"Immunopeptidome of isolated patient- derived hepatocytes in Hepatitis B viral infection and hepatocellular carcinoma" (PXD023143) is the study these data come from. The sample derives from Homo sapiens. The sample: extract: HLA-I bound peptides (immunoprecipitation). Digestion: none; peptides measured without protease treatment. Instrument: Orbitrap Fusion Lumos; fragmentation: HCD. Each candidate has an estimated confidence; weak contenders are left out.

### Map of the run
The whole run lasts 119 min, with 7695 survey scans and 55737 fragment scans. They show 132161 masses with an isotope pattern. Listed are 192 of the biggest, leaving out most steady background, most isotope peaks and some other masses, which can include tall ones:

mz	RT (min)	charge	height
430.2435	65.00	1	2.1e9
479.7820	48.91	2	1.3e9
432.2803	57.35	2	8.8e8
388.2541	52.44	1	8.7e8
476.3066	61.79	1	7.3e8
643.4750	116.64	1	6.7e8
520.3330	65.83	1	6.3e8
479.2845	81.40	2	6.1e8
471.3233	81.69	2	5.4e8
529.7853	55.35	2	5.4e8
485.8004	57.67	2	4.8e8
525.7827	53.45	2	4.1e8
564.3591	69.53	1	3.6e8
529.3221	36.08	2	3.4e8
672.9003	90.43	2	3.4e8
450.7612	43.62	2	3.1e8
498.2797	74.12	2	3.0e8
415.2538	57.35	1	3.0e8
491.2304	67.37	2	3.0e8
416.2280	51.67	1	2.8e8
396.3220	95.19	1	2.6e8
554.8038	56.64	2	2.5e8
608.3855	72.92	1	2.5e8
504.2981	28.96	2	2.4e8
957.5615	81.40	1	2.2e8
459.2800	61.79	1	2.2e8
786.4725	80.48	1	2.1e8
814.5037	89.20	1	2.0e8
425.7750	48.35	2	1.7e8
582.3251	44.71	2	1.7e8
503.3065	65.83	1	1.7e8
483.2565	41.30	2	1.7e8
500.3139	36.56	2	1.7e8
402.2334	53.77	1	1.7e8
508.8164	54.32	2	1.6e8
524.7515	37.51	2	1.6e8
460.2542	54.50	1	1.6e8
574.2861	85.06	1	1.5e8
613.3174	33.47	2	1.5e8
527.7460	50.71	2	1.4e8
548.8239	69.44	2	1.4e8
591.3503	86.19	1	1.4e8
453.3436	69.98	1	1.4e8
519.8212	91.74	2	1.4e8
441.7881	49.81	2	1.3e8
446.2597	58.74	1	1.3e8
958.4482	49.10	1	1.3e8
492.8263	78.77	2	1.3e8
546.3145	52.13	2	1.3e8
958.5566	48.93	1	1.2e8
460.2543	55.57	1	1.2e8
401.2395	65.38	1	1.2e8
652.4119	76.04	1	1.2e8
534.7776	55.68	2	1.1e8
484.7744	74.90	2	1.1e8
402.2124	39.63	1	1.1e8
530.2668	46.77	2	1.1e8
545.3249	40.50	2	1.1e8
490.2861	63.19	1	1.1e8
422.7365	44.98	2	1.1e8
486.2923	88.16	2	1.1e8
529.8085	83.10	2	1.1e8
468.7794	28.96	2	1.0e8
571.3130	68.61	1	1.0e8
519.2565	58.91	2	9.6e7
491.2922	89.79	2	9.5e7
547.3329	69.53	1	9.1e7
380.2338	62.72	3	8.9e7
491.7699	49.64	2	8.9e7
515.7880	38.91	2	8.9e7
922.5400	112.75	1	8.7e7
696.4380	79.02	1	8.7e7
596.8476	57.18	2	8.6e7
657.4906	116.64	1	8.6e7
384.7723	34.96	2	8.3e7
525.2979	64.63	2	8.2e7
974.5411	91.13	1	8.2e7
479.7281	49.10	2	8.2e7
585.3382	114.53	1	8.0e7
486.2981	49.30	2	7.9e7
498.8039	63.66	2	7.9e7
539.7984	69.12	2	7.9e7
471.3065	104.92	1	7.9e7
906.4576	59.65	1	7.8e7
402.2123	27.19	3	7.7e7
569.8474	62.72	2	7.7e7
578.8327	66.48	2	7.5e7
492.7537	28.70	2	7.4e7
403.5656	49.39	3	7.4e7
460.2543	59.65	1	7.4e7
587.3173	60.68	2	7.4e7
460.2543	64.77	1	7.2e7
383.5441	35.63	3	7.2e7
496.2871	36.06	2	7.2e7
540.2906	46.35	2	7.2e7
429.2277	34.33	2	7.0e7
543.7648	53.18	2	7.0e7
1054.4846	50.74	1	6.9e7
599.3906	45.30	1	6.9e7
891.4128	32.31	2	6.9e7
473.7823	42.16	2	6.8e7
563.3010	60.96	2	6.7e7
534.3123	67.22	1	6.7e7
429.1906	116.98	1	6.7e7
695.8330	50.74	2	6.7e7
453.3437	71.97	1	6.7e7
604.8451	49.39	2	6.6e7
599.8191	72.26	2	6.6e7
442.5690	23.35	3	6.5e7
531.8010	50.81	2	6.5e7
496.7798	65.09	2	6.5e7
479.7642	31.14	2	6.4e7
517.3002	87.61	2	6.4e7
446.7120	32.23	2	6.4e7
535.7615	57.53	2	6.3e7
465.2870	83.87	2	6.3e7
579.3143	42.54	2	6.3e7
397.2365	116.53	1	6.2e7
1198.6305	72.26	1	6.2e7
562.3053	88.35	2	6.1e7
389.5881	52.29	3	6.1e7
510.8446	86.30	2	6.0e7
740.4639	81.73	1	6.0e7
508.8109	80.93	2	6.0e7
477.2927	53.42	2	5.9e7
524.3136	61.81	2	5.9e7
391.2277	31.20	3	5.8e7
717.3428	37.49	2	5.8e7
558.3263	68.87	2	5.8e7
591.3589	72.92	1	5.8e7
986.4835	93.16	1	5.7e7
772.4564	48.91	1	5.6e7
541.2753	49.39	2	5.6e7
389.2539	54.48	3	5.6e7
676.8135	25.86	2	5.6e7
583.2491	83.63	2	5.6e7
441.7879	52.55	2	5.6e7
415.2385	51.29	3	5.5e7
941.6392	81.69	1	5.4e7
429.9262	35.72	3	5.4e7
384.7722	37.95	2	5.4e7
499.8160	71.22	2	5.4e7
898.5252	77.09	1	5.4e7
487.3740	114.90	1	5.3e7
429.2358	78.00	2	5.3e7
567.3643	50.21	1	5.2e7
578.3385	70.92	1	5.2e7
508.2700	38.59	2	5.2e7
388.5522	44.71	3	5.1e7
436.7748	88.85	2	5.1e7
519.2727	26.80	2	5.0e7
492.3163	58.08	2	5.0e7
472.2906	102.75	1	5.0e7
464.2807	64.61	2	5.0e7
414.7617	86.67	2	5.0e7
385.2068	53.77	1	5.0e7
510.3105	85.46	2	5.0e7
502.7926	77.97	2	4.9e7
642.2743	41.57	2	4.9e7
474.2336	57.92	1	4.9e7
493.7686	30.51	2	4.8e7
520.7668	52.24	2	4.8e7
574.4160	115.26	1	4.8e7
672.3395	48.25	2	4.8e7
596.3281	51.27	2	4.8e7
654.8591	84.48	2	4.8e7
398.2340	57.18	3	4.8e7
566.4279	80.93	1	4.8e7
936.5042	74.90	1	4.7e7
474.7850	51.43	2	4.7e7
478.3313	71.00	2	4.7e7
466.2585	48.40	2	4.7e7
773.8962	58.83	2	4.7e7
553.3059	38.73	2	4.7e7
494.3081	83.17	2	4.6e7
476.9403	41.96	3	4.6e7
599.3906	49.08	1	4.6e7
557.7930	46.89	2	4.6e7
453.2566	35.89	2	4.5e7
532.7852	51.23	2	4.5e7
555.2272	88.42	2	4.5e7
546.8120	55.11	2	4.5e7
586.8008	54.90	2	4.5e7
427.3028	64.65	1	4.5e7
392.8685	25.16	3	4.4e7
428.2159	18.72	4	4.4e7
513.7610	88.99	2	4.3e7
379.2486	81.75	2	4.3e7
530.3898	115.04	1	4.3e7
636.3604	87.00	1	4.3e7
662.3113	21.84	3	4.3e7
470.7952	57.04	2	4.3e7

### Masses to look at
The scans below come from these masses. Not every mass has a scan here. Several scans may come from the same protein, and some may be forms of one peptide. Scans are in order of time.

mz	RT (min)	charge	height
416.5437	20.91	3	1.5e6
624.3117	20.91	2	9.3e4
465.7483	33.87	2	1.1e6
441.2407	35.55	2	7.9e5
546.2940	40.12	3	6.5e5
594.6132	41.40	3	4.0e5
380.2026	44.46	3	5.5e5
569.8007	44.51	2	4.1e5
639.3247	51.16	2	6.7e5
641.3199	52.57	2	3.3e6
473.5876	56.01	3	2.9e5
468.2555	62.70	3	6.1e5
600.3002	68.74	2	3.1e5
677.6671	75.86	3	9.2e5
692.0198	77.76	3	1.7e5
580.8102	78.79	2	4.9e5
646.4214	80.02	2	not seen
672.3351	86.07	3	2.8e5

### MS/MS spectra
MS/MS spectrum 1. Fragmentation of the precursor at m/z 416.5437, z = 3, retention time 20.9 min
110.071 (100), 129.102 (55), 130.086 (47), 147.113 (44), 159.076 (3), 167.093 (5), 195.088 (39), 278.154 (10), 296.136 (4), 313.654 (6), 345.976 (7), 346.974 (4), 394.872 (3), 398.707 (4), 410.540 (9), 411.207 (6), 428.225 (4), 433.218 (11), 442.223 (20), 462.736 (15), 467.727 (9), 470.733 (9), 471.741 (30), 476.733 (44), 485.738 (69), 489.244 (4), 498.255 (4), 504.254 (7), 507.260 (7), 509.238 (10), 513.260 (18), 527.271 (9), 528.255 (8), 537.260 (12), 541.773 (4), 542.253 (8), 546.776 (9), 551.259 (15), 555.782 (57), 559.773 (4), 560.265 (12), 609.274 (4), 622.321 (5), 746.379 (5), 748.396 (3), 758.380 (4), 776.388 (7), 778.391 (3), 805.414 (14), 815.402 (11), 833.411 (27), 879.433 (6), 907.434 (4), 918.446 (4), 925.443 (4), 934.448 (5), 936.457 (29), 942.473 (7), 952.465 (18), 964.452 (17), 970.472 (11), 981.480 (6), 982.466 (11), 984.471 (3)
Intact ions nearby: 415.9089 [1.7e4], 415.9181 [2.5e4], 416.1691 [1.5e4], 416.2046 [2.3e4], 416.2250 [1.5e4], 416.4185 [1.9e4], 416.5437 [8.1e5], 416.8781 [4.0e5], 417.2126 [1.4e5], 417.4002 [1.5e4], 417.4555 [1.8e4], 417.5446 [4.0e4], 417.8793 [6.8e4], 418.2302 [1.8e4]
Assignments: imm. H = 110.071, b10++ = 485.738, y11++ = 555.782, y1-H2O = 129.102, y1-NH3 = 130.086, y1 = 147.113, b10-H2O++ = 476.733, b2 = 195.088, b9++ = 442.223, b10-H2O = 952.465, b11++ = 551.259, b9-H2O++ = 433.218, b10 = 970.472, y2 = 278.154, y5 = 509.238, parent-H2O+++ = 410.540, y11-H2O++ = 546.776, y10++ = 527.271, b11-H2O++ = 542.253, a10 = 942.473, b6++ = 313.654, a2 = 167.093, y6 = 622.321, b8++ = 398.707, b3 = 296.136, b6-NH3 = 609.274, GT internal = 159.076, b8-H2O = 778.391
Proposed peptide: HGTSSRIGSSMK (firm, 99%)
Source protein: Carbamoyl-phosphate synthase [ammonia], mitochondrial (CPS1, P31327)

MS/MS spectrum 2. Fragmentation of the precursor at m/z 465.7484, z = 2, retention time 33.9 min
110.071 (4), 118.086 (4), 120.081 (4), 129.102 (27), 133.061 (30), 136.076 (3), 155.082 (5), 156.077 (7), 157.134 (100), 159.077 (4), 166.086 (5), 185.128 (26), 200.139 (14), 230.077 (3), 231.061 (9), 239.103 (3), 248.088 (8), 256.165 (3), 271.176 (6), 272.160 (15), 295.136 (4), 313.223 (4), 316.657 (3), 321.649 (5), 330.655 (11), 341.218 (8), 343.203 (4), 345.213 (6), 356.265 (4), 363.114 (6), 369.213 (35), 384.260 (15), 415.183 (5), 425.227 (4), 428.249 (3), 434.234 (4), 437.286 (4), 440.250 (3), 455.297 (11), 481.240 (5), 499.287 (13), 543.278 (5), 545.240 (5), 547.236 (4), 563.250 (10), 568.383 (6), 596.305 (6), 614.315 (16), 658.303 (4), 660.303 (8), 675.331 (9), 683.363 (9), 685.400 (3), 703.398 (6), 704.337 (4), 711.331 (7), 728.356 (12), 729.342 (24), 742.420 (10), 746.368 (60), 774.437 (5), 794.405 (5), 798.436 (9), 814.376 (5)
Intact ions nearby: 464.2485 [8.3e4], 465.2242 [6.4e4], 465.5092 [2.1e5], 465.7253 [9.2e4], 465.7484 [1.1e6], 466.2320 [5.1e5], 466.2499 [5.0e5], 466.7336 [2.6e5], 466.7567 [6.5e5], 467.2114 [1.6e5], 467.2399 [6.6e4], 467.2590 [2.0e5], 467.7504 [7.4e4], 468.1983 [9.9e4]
Assignments: a2 = 157.134, y7 = 746.368, y1 = 133.061, b2 = 185.128, y7-NH3 = 729.342, b4 = 384.260, AK internal = 200.139, y7-H2O = 728.356, b5 = 455.297, y2-NH3 = 231.061, y6 = 675.331, b8 = 798.436, y2 = 248.088, b6 = 568.383, AKA internal = 271.176, y3 = 363.114, AIDD internal = 415.183, y5 = 547.236, b5-H2O = 437.286, a4 = 356.265, IAK internal = 313.223, y6-NH3 = 658.303, KAID internal = 428.249, y2-H2O = 230.077, b3 = 256.165
Proposed peptide: AIAKAIDDN (firm, 99%)
Source protein: Carbamoyl-phosphate synthase [ammonia], mitochondrial (CPS1, P31327)
Probably co-isolated: M[Oxidation]TDKAPPGV [z=2] - y1 = 118.086, y3 = 272.160, y4 = 369.213, y5 = 440.250, b5 = 563.250, b6 = 660.303, b8 = 814.376

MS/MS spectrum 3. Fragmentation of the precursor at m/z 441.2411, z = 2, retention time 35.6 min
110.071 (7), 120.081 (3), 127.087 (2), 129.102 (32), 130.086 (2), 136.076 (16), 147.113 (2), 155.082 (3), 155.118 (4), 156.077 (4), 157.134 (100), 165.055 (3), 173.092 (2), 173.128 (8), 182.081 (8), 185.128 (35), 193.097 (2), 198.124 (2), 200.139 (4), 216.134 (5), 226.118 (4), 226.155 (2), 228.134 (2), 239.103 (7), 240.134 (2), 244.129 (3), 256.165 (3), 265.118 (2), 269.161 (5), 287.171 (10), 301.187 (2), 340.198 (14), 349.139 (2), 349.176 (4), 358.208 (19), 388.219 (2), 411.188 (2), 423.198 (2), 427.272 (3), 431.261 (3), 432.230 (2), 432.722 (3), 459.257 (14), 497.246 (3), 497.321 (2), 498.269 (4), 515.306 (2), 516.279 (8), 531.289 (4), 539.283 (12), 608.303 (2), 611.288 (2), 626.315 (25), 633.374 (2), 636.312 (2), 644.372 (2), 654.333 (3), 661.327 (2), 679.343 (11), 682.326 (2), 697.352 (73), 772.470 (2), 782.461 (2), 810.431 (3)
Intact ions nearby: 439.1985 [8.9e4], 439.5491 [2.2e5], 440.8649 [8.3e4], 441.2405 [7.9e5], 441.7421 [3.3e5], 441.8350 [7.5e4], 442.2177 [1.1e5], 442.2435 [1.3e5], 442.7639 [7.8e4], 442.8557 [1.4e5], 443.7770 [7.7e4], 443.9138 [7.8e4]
Assignments: a2 = 157.134, y7 = 697.352, b2 = 185.128, y6 = 626.315, ASKA internal = 358.208, imm. Y = 136.076, y5 = 539.283, y7-H2O = 679.343, ASK internal = 287.171, y1 = 182.081, y2 = 239.103, SK internal = 216.134, ASK-H2O internal = 269.161, y7++ = 349.176, KA internal = 200.139, b3 = 256.165, y8 = 810.431, AT-H2O internal = 155.082, parent-NH3++ = 432.722, parent-H2O++ = 432.230, y6-H2O = 608.303, SKAT internal = 388.219, y4 = 411.188, AT internal = 173.092, SK-H2O internal = 198.124, KAT internal = 301.187
Proposed peptide: ALASKATGY (firm, 99%)
Source protein: Carbamoyl-phosphate synthase [ammonia], mitochondrial (CPS1, P31327) (or a close relative)

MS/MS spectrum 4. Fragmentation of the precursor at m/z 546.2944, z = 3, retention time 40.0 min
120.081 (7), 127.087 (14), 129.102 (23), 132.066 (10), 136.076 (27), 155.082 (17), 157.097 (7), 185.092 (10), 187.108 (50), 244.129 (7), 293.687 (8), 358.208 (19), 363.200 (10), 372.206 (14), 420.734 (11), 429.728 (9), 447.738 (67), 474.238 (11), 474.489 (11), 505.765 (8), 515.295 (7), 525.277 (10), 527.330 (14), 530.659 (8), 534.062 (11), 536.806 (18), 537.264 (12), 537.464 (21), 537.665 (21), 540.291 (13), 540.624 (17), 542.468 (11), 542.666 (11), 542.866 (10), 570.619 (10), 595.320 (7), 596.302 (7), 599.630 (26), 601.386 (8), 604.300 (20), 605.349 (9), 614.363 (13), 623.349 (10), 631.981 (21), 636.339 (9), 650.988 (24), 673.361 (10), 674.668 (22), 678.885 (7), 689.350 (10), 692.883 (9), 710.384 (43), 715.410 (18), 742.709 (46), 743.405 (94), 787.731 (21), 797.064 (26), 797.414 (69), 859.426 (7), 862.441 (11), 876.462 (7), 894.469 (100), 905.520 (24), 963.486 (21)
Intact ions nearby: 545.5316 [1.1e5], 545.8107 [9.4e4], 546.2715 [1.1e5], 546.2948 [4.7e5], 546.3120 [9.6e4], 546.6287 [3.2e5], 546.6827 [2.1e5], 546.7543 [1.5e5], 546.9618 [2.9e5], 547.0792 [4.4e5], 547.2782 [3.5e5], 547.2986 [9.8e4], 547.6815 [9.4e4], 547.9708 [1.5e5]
Assignments: y8 = 894.469, b6 = 743.405, y7 = 797.414, y8++ = 447.738, y6 = 710.384, imm. Y = 136.076, a6 = 715.410, parent-H2O+++ iso1 = 540.624, b4 = 527.330, b6++ = 372.206, b5 = 614.363, parent-H2O+++ = 540.291, b7++ = 420.734, PS internal = 185.092, y5 = 623.349, b6-H2O++ = 363.200, b11++ = 636.339, b12++ = 692.883, y8-H2O = 876.462, PS-CO internal = 157.097
Proposed peptide: RKELSEPSSTRIYA (firm, 99%)
Source protein: Carbamoyl-phosphate synthase [ammonia], mitochondrial (CPS1, P31327)

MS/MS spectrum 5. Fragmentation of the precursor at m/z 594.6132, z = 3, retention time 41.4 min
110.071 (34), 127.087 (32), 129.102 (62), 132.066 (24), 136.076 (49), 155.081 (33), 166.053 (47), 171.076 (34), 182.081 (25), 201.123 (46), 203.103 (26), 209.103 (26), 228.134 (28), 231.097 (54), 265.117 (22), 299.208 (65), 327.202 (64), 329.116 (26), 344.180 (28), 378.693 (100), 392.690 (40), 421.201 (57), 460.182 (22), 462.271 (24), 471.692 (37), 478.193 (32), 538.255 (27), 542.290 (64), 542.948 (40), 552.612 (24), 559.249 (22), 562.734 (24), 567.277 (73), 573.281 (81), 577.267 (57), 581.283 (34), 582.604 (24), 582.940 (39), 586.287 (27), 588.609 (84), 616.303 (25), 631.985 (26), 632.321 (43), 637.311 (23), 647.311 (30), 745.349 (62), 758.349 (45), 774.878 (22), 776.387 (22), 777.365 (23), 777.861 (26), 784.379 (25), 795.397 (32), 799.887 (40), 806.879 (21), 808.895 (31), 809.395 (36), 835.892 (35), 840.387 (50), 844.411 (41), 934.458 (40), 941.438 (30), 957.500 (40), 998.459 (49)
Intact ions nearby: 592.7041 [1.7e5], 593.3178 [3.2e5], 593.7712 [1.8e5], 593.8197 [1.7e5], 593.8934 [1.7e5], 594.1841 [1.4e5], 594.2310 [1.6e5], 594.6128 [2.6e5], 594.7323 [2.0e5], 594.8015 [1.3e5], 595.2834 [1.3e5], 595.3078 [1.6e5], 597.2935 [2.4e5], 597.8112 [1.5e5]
Assignments: parent-H2O+++ = 588.609, parent-CH4SO+++ = 573.281, b7++ = 421.201, y8 = 840.387, y10 = 998.459, y1 = 166.053, a2 = 201.123, y10-CH4SO = 934.458, b15-H2O++ = 799.887, b6++ = 392.690, b15++ iso1 = 809.395, imm. H = 110.071, b15++ = 808.895, b5 = 647.311, y9 = 941.438, y14++ iso1 = 777.861, b6 = 784.379, y14++ = 777.365, y11-H2O++ = 559.249, y8-CH4SO = 776.387
Proposed peptide: DLDRFHGTSSRIGSSM[Oxidation] (good, 90%)
Source protein: Carbamoyl-phosphate synthase [ammonia], mitochondrial (CPS1, P31327)

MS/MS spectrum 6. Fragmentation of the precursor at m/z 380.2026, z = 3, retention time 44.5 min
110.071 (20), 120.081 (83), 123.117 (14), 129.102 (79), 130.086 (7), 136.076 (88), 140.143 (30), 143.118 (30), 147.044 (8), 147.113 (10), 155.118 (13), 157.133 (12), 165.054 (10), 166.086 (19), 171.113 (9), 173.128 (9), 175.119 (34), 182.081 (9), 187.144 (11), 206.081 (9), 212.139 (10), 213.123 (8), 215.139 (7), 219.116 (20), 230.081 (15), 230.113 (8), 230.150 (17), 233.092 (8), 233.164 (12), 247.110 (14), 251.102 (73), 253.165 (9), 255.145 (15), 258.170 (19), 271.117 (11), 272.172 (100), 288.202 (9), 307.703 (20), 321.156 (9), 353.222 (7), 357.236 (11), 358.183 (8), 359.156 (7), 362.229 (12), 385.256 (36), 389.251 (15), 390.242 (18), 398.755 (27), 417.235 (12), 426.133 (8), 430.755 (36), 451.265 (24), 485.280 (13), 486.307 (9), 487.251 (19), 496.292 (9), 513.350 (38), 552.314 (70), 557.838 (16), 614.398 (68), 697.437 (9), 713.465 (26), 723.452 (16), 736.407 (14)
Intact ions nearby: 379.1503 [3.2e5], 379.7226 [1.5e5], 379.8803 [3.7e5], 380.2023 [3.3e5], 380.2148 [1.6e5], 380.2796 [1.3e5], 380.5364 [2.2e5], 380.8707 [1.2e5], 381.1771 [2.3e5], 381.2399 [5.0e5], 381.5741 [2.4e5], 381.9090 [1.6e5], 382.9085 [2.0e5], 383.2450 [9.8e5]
Assignments: y2 = 272.172, imm. Y = 136.076, a2 = 251.102, y5 = 614.398, y4 = 513.350, y7++ = 430.755, y3 = 385.256, y1 = 175.119, y7-CH4SO++ = 398.755, y6 = 713.465, y5++ = 307.703, y2-NH3 = 255.145, y6++ = 357.236, b3 = 426.133
Proposed peptide: DYM[Oxidation]VTKIPR (firm, 99%)
Source protein: Carbamoyl-phosphate synthase [ammonia], mitochondrial (CPS1, P31327)

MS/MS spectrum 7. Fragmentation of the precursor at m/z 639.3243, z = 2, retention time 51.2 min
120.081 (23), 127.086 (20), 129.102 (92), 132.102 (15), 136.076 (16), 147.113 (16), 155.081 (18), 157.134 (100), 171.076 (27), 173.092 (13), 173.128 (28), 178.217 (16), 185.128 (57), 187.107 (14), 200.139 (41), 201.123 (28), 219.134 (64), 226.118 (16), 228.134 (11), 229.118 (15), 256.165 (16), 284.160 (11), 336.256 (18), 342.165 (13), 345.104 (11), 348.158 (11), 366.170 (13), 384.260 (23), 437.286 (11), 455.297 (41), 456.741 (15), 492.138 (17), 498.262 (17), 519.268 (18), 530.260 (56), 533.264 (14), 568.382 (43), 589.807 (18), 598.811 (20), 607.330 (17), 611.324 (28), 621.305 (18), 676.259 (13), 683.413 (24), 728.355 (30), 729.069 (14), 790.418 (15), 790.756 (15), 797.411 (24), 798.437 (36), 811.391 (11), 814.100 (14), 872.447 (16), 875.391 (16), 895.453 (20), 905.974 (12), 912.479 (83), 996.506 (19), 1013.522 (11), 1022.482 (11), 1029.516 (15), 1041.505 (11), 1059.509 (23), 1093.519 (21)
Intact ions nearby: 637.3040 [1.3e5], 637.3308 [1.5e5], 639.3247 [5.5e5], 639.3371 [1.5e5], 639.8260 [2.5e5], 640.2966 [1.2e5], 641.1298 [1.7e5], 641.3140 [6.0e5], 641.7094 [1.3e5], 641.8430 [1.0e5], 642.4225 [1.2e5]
Compared with scan 2, the neutral mass is about 347.15 Da heavier. Shared peaks include scan 2's b2, b3, b4, b5, b6 and b8. Shifted by that mass: that scan's y6 to 1022.482 (y9 here), y7 to 1093.519 (y10 here).
Assignments: a2 = 157.134, b9 = 912.479, y2 = 219.134, b2 = 185.128, b10++ = 530.260, b6 = 568.382, AK internal = 200.139, b5 = 455.297, b8 = 798.437, y2-H2O = 201.123, b7 = 683.413, b10 = 1059.509, b4 = 384.260, y10 = 1093.519, b9-NH3 = 895.453, DDNM[Oxidation] internal = 492.138, b3 = 256.165, ID internal = 229.118, y1 = 132.102, b9++ = 456.741, y10-CH4SO = 1029.516, y3 = 366.170, DDN internal = 345.104, y3-H2O = 348.158, b10-H2O = 1041.505, y9 = 1022.482, b5-H2O = 437.286
Proposed peptide: AIAKAIDDNM[Oxidation]SL (firm, 99%)
Source protein: Carbamoyl-phosphate synthase [ammonia], mitochondrial (CPS1, P31327)

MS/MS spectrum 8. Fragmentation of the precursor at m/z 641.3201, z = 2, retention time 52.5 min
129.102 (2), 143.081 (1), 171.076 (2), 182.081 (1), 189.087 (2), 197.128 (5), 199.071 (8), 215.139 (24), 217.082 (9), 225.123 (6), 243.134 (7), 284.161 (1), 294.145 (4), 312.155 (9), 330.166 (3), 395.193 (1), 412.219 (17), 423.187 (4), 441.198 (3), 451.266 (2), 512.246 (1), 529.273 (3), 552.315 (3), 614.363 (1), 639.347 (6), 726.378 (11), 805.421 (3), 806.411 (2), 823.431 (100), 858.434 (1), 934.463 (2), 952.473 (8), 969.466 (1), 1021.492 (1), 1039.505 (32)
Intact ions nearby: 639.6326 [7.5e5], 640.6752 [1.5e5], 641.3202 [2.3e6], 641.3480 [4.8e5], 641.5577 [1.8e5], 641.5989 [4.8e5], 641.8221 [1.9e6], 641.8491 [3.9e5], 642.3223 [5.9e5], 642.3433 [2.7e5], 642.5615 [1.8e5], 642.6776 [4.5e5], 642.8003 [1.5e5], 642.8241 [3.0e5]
Assignments: y7 = 823.431, y9 = 1039.505, a2 = 215.139, y7++ = 412.219, y6 = 726.378, b3-H2O = 312.155, SE internal = 217.082, SE-H2O internal = 199.071, y8 = 952.473, b2 = 243.134, b2-H2O = 225.123, y5 = 639.347, PSSTR internal = 529.273, b3 = 330.166, y7-H2O = 805.421, b4-H2O = 441.198, y4 = 552.315, ST internal = 189.087, y8-H2O = 934.463, y7-NH3 = 806.411, ST-H2O internal = 171.076, y3 = 451.266, y1 = 182.081, y9-H2O = 1021.492, b9-H2O = 969.466
Proposed peptide: ELSEPSSTRIY (firm, 99%)
Source protein: Carbamoyl-phosphate synthase [ammonia], mitochondrial (CPS1, P31327)

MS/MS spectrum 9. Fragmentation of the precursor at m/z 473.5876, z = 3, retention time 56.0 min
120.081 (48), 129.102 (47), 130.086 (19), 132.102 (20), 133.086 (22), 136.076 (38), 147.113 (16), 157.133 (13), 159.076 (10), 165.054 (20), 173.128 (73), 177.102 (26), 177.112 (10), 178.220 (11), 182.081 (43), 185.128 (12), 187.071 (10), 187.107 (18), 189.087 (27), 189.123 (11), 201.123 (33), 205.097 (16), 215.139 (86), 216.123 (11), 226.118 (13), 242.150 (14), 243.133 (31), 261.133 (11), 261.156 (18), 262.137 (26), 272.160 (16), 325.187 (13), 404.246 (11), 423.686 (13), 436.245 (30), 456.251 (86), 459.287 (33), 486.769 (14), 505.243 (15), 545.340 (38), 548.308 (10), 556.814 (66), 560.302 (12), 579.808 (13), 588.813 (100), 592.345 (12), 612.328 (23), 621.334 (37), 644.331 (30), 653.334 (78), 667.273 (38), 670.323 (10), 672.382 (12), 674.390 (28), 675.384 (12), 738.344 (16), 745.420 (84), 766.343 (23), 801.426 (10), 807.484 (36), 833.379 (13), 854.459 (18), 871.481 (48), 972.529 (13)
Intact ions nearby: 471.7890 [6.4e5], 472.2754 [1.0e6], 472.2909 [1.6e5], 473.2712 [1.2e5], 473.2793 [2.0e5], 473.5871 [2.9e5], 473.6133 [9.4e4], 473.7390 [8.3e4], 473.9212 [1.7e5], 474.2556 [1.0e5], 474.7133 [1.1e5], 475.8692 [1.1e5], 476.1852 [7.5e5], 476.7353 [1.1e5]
Assignments: y10++ = 588.813, a2 = 215.139, y11++ = 653.334, y10-CH4SO++ = 556.814, y7 = 871.481, imm. F = 120.081, y1-H2O = 129.102, y11-CH4SO++ = 621.334, y7-CH4SO = 807.484, b2 = 243.133, y11-H2O++ = 644.331, y7++ = 436.245, y1-NH3 = 130.086, y2 = 261.156, y7-NH3 = 854.459, y1 = 147.113, a3 = 272.160, y4 = 505.243, y8++ = 486.769, b10++ = 579.808, y8 = 972.529, y9++ = 560.302, y7-CH4SO++ = 404.246, b7 = 801.426
Proposed peptide: IEGFTPRLPM[Oxidation]NK (firm, 99%)
Source protein: Carbamoyl-phosphate synthase [ammonia], mitochondrial (CPS1, P31327)

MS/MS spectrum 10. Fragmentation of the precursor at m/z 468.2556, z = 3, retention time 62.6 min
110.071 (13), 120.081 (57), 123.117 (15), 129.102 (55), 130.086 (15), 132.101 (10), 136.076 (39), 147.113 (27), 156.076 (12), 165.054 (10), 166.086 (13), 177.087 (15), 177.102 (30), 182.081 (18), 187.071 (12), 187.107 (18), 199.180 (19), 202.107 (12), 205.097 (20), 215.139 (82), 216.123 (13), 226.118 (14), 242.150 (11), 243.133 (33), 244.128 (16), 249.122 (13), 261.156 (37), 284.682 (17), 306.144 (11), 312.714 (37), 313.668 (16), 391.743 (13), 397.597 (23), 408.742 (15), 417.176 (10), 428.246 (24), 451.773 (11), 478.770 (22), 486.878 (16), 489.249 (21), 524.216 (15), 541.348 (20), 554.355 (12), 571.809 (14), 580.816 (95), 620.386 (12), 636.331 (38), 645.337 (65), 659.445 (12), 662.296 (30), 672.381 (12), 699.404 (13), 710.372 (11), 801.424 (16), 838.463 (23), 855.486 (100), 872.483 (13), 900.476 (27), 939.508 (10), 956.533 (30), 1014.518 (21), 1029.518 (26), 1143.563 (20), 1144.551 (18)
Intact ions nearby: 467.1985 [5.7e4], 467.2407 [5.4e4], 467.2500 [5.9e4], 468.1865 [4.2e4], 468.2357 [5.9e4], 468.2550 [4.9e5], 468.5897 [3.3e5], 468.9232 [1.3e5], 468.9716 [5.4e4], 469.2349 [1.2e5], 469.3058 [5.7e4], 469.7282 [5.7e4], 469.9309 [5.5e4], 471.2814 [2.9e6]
Relative to scan 9, this peptide measures about 16.00 Da lighter. Shared peaks include scan 9's b2, b7, y1 and y2. Shifted by that mass, divided by the ion's charge: scan 9's b10++ to 571.809, y4 to 489.249, y7 to 855.486, y7++ to 428.246, y8 to 956.533.
Assignments: y7 = 855.486, y10++ = 580.816, a2 = 215.139, imm. F = 120.081, y1-H2O = 129.102, y11-H2O++ = 636.331, y2 = 261.156, b2 = 243.133, y8 = 956.533, GF-CO internal = 177.102, y1 = 147.113, y7++ = 428.246, y7-NH3 = 838.463, y8++ = 478.770, y4 = 489.249, GF internal = 205.097, y2-NH3 = 244.128, b7 = 801.424, y1-NH3 = 130.086, b10++ = 571.809, FT internal = 249.122, EG internal = 187.071, GFT internal = 306.144, y8-NH3 = 939.508
Proposed peptide: IEGFTPRLPMNK (firm, 99%)
Source protein: Carbamoyl-phosphate synthase [ammonia], mitochondrial (CPS1, P31327)

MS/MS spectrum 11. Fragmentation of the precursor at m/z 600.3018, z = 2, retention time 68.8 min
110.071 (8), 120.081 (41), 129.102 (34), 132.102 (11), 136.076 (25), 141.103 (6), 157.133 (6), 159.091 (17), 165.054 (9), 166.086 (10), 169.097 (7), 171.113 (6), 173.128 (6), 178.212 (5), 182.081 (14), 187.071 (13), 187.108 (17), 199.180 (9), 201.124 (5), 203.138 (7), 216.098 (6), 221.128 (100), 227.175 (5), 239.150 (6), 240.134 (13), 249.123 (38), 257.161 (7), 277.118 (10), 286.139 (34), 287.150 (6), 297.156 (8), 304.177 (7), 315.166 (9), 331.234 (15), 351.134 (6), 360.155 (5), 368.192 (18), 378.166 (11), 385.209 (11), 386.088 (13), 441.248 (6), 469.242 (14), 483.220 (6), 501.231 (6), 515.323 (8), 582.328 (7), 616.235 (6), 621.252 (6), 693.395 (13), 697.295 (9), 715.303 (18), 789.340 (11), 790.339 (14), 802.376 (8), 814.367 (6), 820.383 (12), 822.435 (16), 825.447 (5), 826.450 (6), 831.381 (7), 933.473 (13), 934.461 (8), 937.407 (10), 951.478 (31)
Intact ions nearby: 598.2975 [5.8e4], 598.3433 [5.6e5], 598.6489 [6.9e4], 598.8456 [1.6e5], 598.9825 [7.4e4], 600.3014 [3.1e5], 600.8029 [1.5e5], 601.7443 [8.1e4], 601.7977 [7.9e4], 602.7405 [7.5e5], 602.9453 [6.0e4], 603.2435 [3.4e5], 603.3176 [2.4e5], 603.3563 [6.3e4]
Assignments: a2 = 221.128, imm. F = 120.081, b2 = 249.123, y8 = 951.478, y7 = 822.435, y3 = 331.234, y6 = 693.395, y8-H2O = 933.473, b3 = 378.166, y1 = 132.102, y2 = 203.138, b3-H2O = 360.155
Proposed peptide: TFEESFQKAL (firm, 99%)
Source protein: Carbamoyl-phosphate synthase [ammonia], mitochondrial (CPS1, P31327)

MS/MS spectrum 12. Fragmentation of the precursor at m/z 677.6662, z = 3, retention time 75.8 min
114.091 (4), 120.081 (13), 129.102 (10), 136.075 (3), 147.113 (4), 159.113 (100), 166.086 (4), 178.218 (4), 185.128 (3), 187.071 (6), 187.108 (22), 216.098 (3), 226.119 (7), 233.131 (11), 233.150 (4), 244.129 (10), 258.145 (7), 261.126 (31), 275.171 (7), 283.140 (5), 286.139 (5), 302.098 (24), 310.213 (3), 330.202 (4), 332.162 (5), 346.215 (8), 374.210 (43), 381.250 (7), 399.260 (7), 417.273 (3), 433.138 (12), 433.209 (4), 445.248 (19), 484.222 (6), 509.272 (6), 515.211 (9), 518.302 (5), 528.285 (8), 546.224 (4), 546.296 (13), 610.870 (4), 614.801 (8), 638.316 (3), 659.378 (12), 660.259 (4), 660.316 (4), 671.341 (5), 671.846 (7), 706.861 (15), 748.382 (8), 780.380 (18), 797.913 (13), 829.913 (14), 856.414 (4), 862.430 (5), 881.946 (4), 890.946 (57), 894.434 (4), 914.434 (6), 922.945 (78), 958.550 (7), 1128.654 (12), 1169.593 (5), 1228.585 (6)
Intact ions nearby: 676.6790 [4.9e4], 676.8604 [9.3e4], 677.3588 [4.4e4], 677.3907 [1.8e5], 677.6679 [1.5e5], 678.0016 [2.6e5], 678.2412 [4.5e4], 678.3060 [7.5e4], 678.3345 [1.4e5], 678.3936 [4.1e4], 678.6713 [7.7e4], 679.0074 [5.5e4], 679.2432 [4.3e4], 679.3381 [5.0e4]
Assignments: a2 = 159.113, y16++ = 922.945, y16-CH4SO++ = 890.946, b2 = 187.108, y13++ = 780.380, y12++ = 706.861, y14++ = 829.913, y14-CH4SO++ = 797.913, imm. F = 120.081, b3 = 244.129, y1-H2O = 129.102, y10++ = 614.801, y13-CH4SO++ = 748.382, y2-NH3 = 258.145, b3-H2O = 226.119, y2 = 275.171, y11++ iso1 = 671.846, GE internal = 187.071, y4 = 509.272, y10 = 1228.585, y15-CH4SO++ = 862.430, y11++ = 671.341, VGE internal = 286.139, M[Oxidation]AI internal = 332.162, y1 = 147.113, y15++ = 894.434, y5 = 638.316, AI internal = 185.128
Proposed peptide: SVGEVM[Oxidation]AIGRTFEESFQK (firm, 99%)
Source protein: Carbamoyl-phosphate synthase [ammonia], mitochondrial (CPS1, P31327)

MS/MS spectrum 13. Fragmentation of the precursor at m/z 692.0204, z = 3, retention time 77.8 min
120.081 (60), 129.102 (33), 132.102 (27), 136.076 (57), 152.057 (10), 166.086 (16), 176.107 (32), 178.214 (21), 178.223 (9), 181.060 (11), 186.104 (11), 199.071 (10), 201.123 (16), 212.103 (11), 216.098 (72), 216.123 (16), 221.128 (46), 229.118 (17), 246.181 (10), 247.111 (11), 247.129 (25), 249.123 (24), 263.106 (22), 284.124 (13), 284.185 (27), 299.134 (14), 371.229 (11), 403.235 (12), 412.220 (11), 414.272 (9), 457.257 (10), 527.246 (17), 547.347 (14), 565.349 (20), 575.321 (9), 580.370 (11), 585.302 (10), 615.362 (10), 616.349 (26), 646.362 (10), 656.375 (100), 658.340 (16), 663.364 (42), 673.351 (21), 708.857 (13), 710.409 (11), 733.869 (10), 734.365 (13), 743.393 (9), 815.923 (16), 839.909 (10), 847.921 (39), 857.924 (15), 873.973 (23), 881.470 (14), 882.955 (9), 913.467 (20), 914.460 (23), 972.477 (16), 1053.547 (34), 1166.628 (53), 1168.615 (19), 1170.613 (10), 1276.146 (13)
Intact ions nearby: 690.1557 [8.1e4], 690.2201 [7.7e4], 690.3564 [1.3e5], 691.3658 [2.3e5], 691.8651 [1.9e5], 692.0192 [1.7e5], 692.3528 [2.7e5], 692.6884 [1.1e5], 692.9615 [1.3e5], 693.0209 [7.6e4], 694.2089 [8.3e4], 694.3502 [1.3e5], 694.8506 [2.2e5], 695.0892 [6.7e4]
Assignments: imm. F = 120.081, a2 = 221.128, y1 = 132.102, y2 = 247.129, b2 = 249.123, b15++ = 914.460, y15++ = 913.467, PSNLD internal = 527.246, y2-H2O = 229.118, y6 = 658.340, b14++ = 857.924, PSN internal = 299.134, y15-CH4SO++ = 881.470, b11++ = 708.857, PSNL internal = 412.220, b5 = 615.362
Proposed peptide: FTPRLPM[Oxidation]NKEWPSNLDL (good, 90%)
Source protein: Carbamoyl-phosphate synthase [ammonia], mitochondrial (CPS1, P31327)
Probably co-isolated: SQIDDLYSTIKV [z=2] - b2 = 216.098, y2 = 246.181, y5 = 547.347, y6 = 710.409, y9 = 1053.547, y10 = 1166.628

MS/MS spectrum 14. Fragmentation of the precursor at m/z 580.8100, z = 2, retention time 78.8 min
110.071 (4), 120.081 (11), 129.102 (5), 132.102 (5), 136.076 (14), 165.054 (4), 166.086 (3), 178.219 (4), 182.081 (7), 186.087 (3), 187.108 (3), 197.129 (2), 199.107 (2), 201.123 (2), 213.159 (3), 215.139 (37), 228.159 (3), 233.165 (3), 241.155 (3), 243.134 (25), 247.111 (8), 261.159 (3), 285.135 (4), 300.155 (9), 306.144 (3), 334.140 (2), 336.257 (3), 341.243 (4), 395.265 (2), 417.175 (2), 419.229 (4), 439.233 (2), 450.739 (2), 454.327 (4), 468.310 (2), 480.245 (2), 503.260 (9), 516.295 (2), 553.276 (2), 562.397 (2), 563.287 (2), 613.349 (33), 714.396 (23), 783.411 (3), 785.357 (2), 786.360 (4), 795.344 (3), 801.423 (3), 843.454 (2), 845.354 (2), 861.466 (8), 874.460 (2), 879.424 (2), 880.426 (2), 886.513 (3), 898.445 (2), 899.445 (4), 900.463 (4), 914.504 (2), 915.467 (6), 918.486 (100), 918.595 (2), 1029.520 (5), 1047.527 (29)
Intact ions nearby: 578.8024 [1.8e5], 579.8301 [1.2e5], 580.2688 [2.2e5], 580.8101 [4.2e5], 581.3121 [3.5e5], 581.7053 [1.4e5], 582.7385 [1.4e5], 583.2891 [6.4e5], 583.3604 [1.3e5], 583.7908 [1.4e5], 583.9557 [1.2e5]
Compared with scan 10, this peptide measures about 242.14 Da lighter. The peaks in common include that scan's b2 and b7. Shifted by that mass: that scan's y4 to 247.111 (y2 here), y7 to 613.349 (y5 here), y8 to 714.396 (y6 here).
Assignments: y8 = 918.486, a2 = 215.139, y5 = 613.349, y9 = 1047.527, b2 = 243.134, y6 = 714.396, imm. F = 120.081, b3 = 300.155, y2 = 247.111, y7 = 861.466, y9-H2O = 1029.520, GFT internal = 306.144, a8 = 886.513, b7 = 801.423, b7-H2O = 783.411, b8 = 914.504, EGF internal = 334.140, y7-H2O = 843.454, y8-H2O++ = 450.739, y4 = 516.295, TP internal = 199.107
Proposed peptide: IEGFTPRLPM (firm, 99%)
Source protein: Carbamoyl-phosphate synthase [ammonia], mitochondrial (CPS1, P31327)

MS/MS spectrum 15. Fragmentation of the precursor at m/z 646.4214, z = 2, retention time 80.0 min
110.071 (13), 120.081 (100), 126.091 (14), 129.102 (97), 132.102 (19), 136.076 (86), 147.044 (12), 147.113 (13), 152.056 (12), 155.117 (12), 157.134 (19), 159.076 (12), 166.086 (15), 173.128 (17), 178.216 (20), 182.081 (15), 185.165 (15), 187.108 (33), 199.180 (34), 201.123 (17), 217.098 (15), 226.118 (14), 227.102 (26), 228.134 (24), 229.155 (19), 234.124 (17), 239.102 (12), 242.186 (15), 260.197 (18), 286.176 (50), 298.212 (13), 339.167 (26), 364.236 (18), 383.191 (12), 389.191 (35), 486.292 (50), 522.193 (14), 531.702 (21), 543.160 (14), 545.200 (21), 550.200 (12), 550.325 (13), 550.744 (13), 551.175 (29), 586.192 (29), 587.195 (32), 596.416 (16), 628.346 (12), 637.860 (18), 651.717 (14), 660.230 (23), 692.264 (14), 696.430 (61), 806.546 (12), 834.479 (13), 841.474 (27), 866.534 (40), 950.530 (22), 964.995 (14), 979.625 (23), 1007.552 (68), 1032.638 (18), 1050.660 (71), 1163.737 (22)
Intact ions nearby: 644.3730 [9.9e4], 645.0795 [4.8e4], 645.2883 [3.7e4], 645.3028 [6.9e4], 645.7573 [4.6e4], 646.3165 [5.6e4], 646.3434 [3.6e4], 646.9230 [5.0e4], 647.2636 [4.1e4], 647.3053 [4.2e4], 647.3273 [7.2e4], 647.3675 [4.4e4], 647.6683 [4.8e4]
Assignments: y1-H2O = 129.102, y10 = 1050.660, y6 = 696.430, y4 = 486.292, y8 = 866.534, y9 = 979.625, y11 = 1163.737, y2 = 260.197, b10 = 1032.638, b6 = 596.416, b2 = 242.186, PLPEI internal = 550.325, IAL internal = 298.212, y1 = 147.113, b8 = 806.546
Proposed peptide: KIALGIPLPEIK (firm, 99%)
Source protein: Carbamoyl-phosphate synthase [ammonia], mitochondrial (CPS1, P31327)

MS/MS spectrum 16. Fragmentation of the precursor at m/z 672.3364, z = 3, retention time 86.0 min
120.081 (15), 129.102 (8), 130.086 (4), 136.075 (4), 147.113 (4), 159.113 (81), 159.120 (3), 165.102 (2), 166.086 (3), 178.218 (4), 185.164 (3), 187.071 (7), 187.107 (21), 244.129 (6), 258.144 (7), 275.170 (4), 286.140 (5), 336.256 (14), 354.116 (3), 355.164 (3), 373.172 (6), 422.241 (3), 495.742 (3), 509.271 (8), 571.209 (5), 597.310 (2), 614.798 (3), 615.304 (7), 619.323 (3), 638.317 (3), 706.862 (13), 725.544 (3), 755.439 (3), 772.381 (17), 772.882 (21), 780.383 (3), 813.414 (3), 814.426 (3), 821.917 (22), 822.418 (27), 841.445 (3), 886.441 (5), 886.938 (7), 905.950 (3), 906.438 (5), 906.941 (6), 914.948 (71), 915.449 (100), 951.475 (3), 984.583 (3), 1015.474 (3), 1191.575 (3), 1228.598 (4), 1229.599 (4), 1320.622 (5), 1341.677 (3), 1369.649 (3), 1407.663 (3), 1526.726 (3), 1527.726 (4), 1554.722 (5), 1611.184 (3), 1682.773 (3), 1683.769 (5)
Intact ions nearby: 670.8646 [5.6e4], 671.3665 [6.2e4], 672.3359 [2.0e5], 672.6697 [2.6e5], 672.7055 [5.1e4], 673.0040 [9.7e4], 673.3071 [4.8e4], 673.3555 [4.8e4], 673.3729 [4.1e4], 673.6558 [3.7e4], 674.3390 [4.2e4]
Against scan 12, the neutral mass is about 15.99 Da lighter. Shared peaks include scan 12's b3, y1, y2, y4, y5, y10, y10++ and y12++. Shifted by that mass, divided by the ion's charge: scan 12's y13++ to 772.381, y14++ to 821.917, y15++ to 886.441, y16++ to 914.948.
Assignments: y16++ iso1 = 915.449, a2 = 159.113, y16++ = 914.948, y14++ iso1 = 822.418, y14++ = 821.917, y13++ iso1 = 772.882, b2 = 187.107, y13++ = 772.381, imm. F = 120.081, y12++ = 706.862, y1-H2O = 129.102, y4 = 509.271, y2-NH3 = 258.144, y15++ iso1 = 886.938, GE internal = 187.071, y16-NH3++ iso1 = 906.941, b3 = 244.129, b4 = 373.172, y15++ = 886.441, y16-NH3++ = 906.438, VGE internal = 286.140, y10 iso1 = 1229.599, y1 = 147.113, y2 = 275.170, y13-NH3 iso1 = 1527.726, y10 = 1228.598, y1-NH3 = 130.086, y10++ = 614.798, y5 = 638.317, b4-H2O = 355.164, y13-NH3 = 1526.726, y11 = 1341.677, y8 = 1015.474, y3 = 422.241, y16-H2O++ = 905.950
Proposed peptide: SVGEVMAIGRTFEESFQK (firm, 99%)
Source protein: Carbamoyl-phosphate synthase [ammonia], mitochondrial (CPS1, P31327)

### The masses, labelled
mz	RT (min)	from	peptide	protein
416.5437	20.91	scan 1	HGTSSRIGSSMK	CPS1
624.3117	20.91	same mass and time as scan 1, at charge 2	HGTSSRIGSSMK	CPS1
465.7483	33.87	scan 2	AIAKAIDDN	CPS1
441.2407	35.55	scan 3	ALASKATGY	CPS1 (or a close relative)
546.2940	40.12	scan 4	RKELSEPSSTRIYA	CPS1
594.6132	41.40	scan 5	DLDRFHGTSSRIGSSM[Oxidation]	CPS1
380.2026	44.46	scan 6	DYM[Oxidation]VTKIPR	CPS1
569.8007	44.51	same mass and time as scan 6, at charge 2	DYM[Oxidation]VTKIPR	CPS1
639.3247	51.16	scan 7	AIAKAIDDNM[Oxidation]SL	CPS1
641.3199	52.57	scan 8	ELSEPSSTRIY	CPS1
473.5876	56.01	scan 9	IEGFTPRLPM[Oxidation]NK	CPS1
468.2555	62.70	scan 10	IEGFTPRLPMNK	CPS1
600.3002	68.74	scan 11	TFEESFQKAL	CPS1
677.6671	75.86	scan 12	SVGEVM[Oxidation]AIGRTFEESFQK	CPS1
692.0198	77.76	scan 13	FTPRLPM[Oxidation]NKEWPSNLDL	CPS1
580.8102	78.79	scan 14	IEGFTPRLPM	CPS1
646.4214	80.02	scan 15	KIALGIPLPEIK	CPS1
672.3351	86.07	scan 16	SVGEVMAIGRTFEESFQK	CPS1

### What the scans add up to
- Scans 1, 2, 3, 4, 5, 6, 7, 8, 9, 10, 11, 12, 13, 14, 15 and 16: 14 peptides of Carbamoyl-phosphate synthase [ammonia], mitochondrial (CPS1, P31327). These scans cover residues 724-732, 740-751, 767-775, 777-813 and 820-864 of its 1500 residues. 1 of the peptides could also come from a close relative.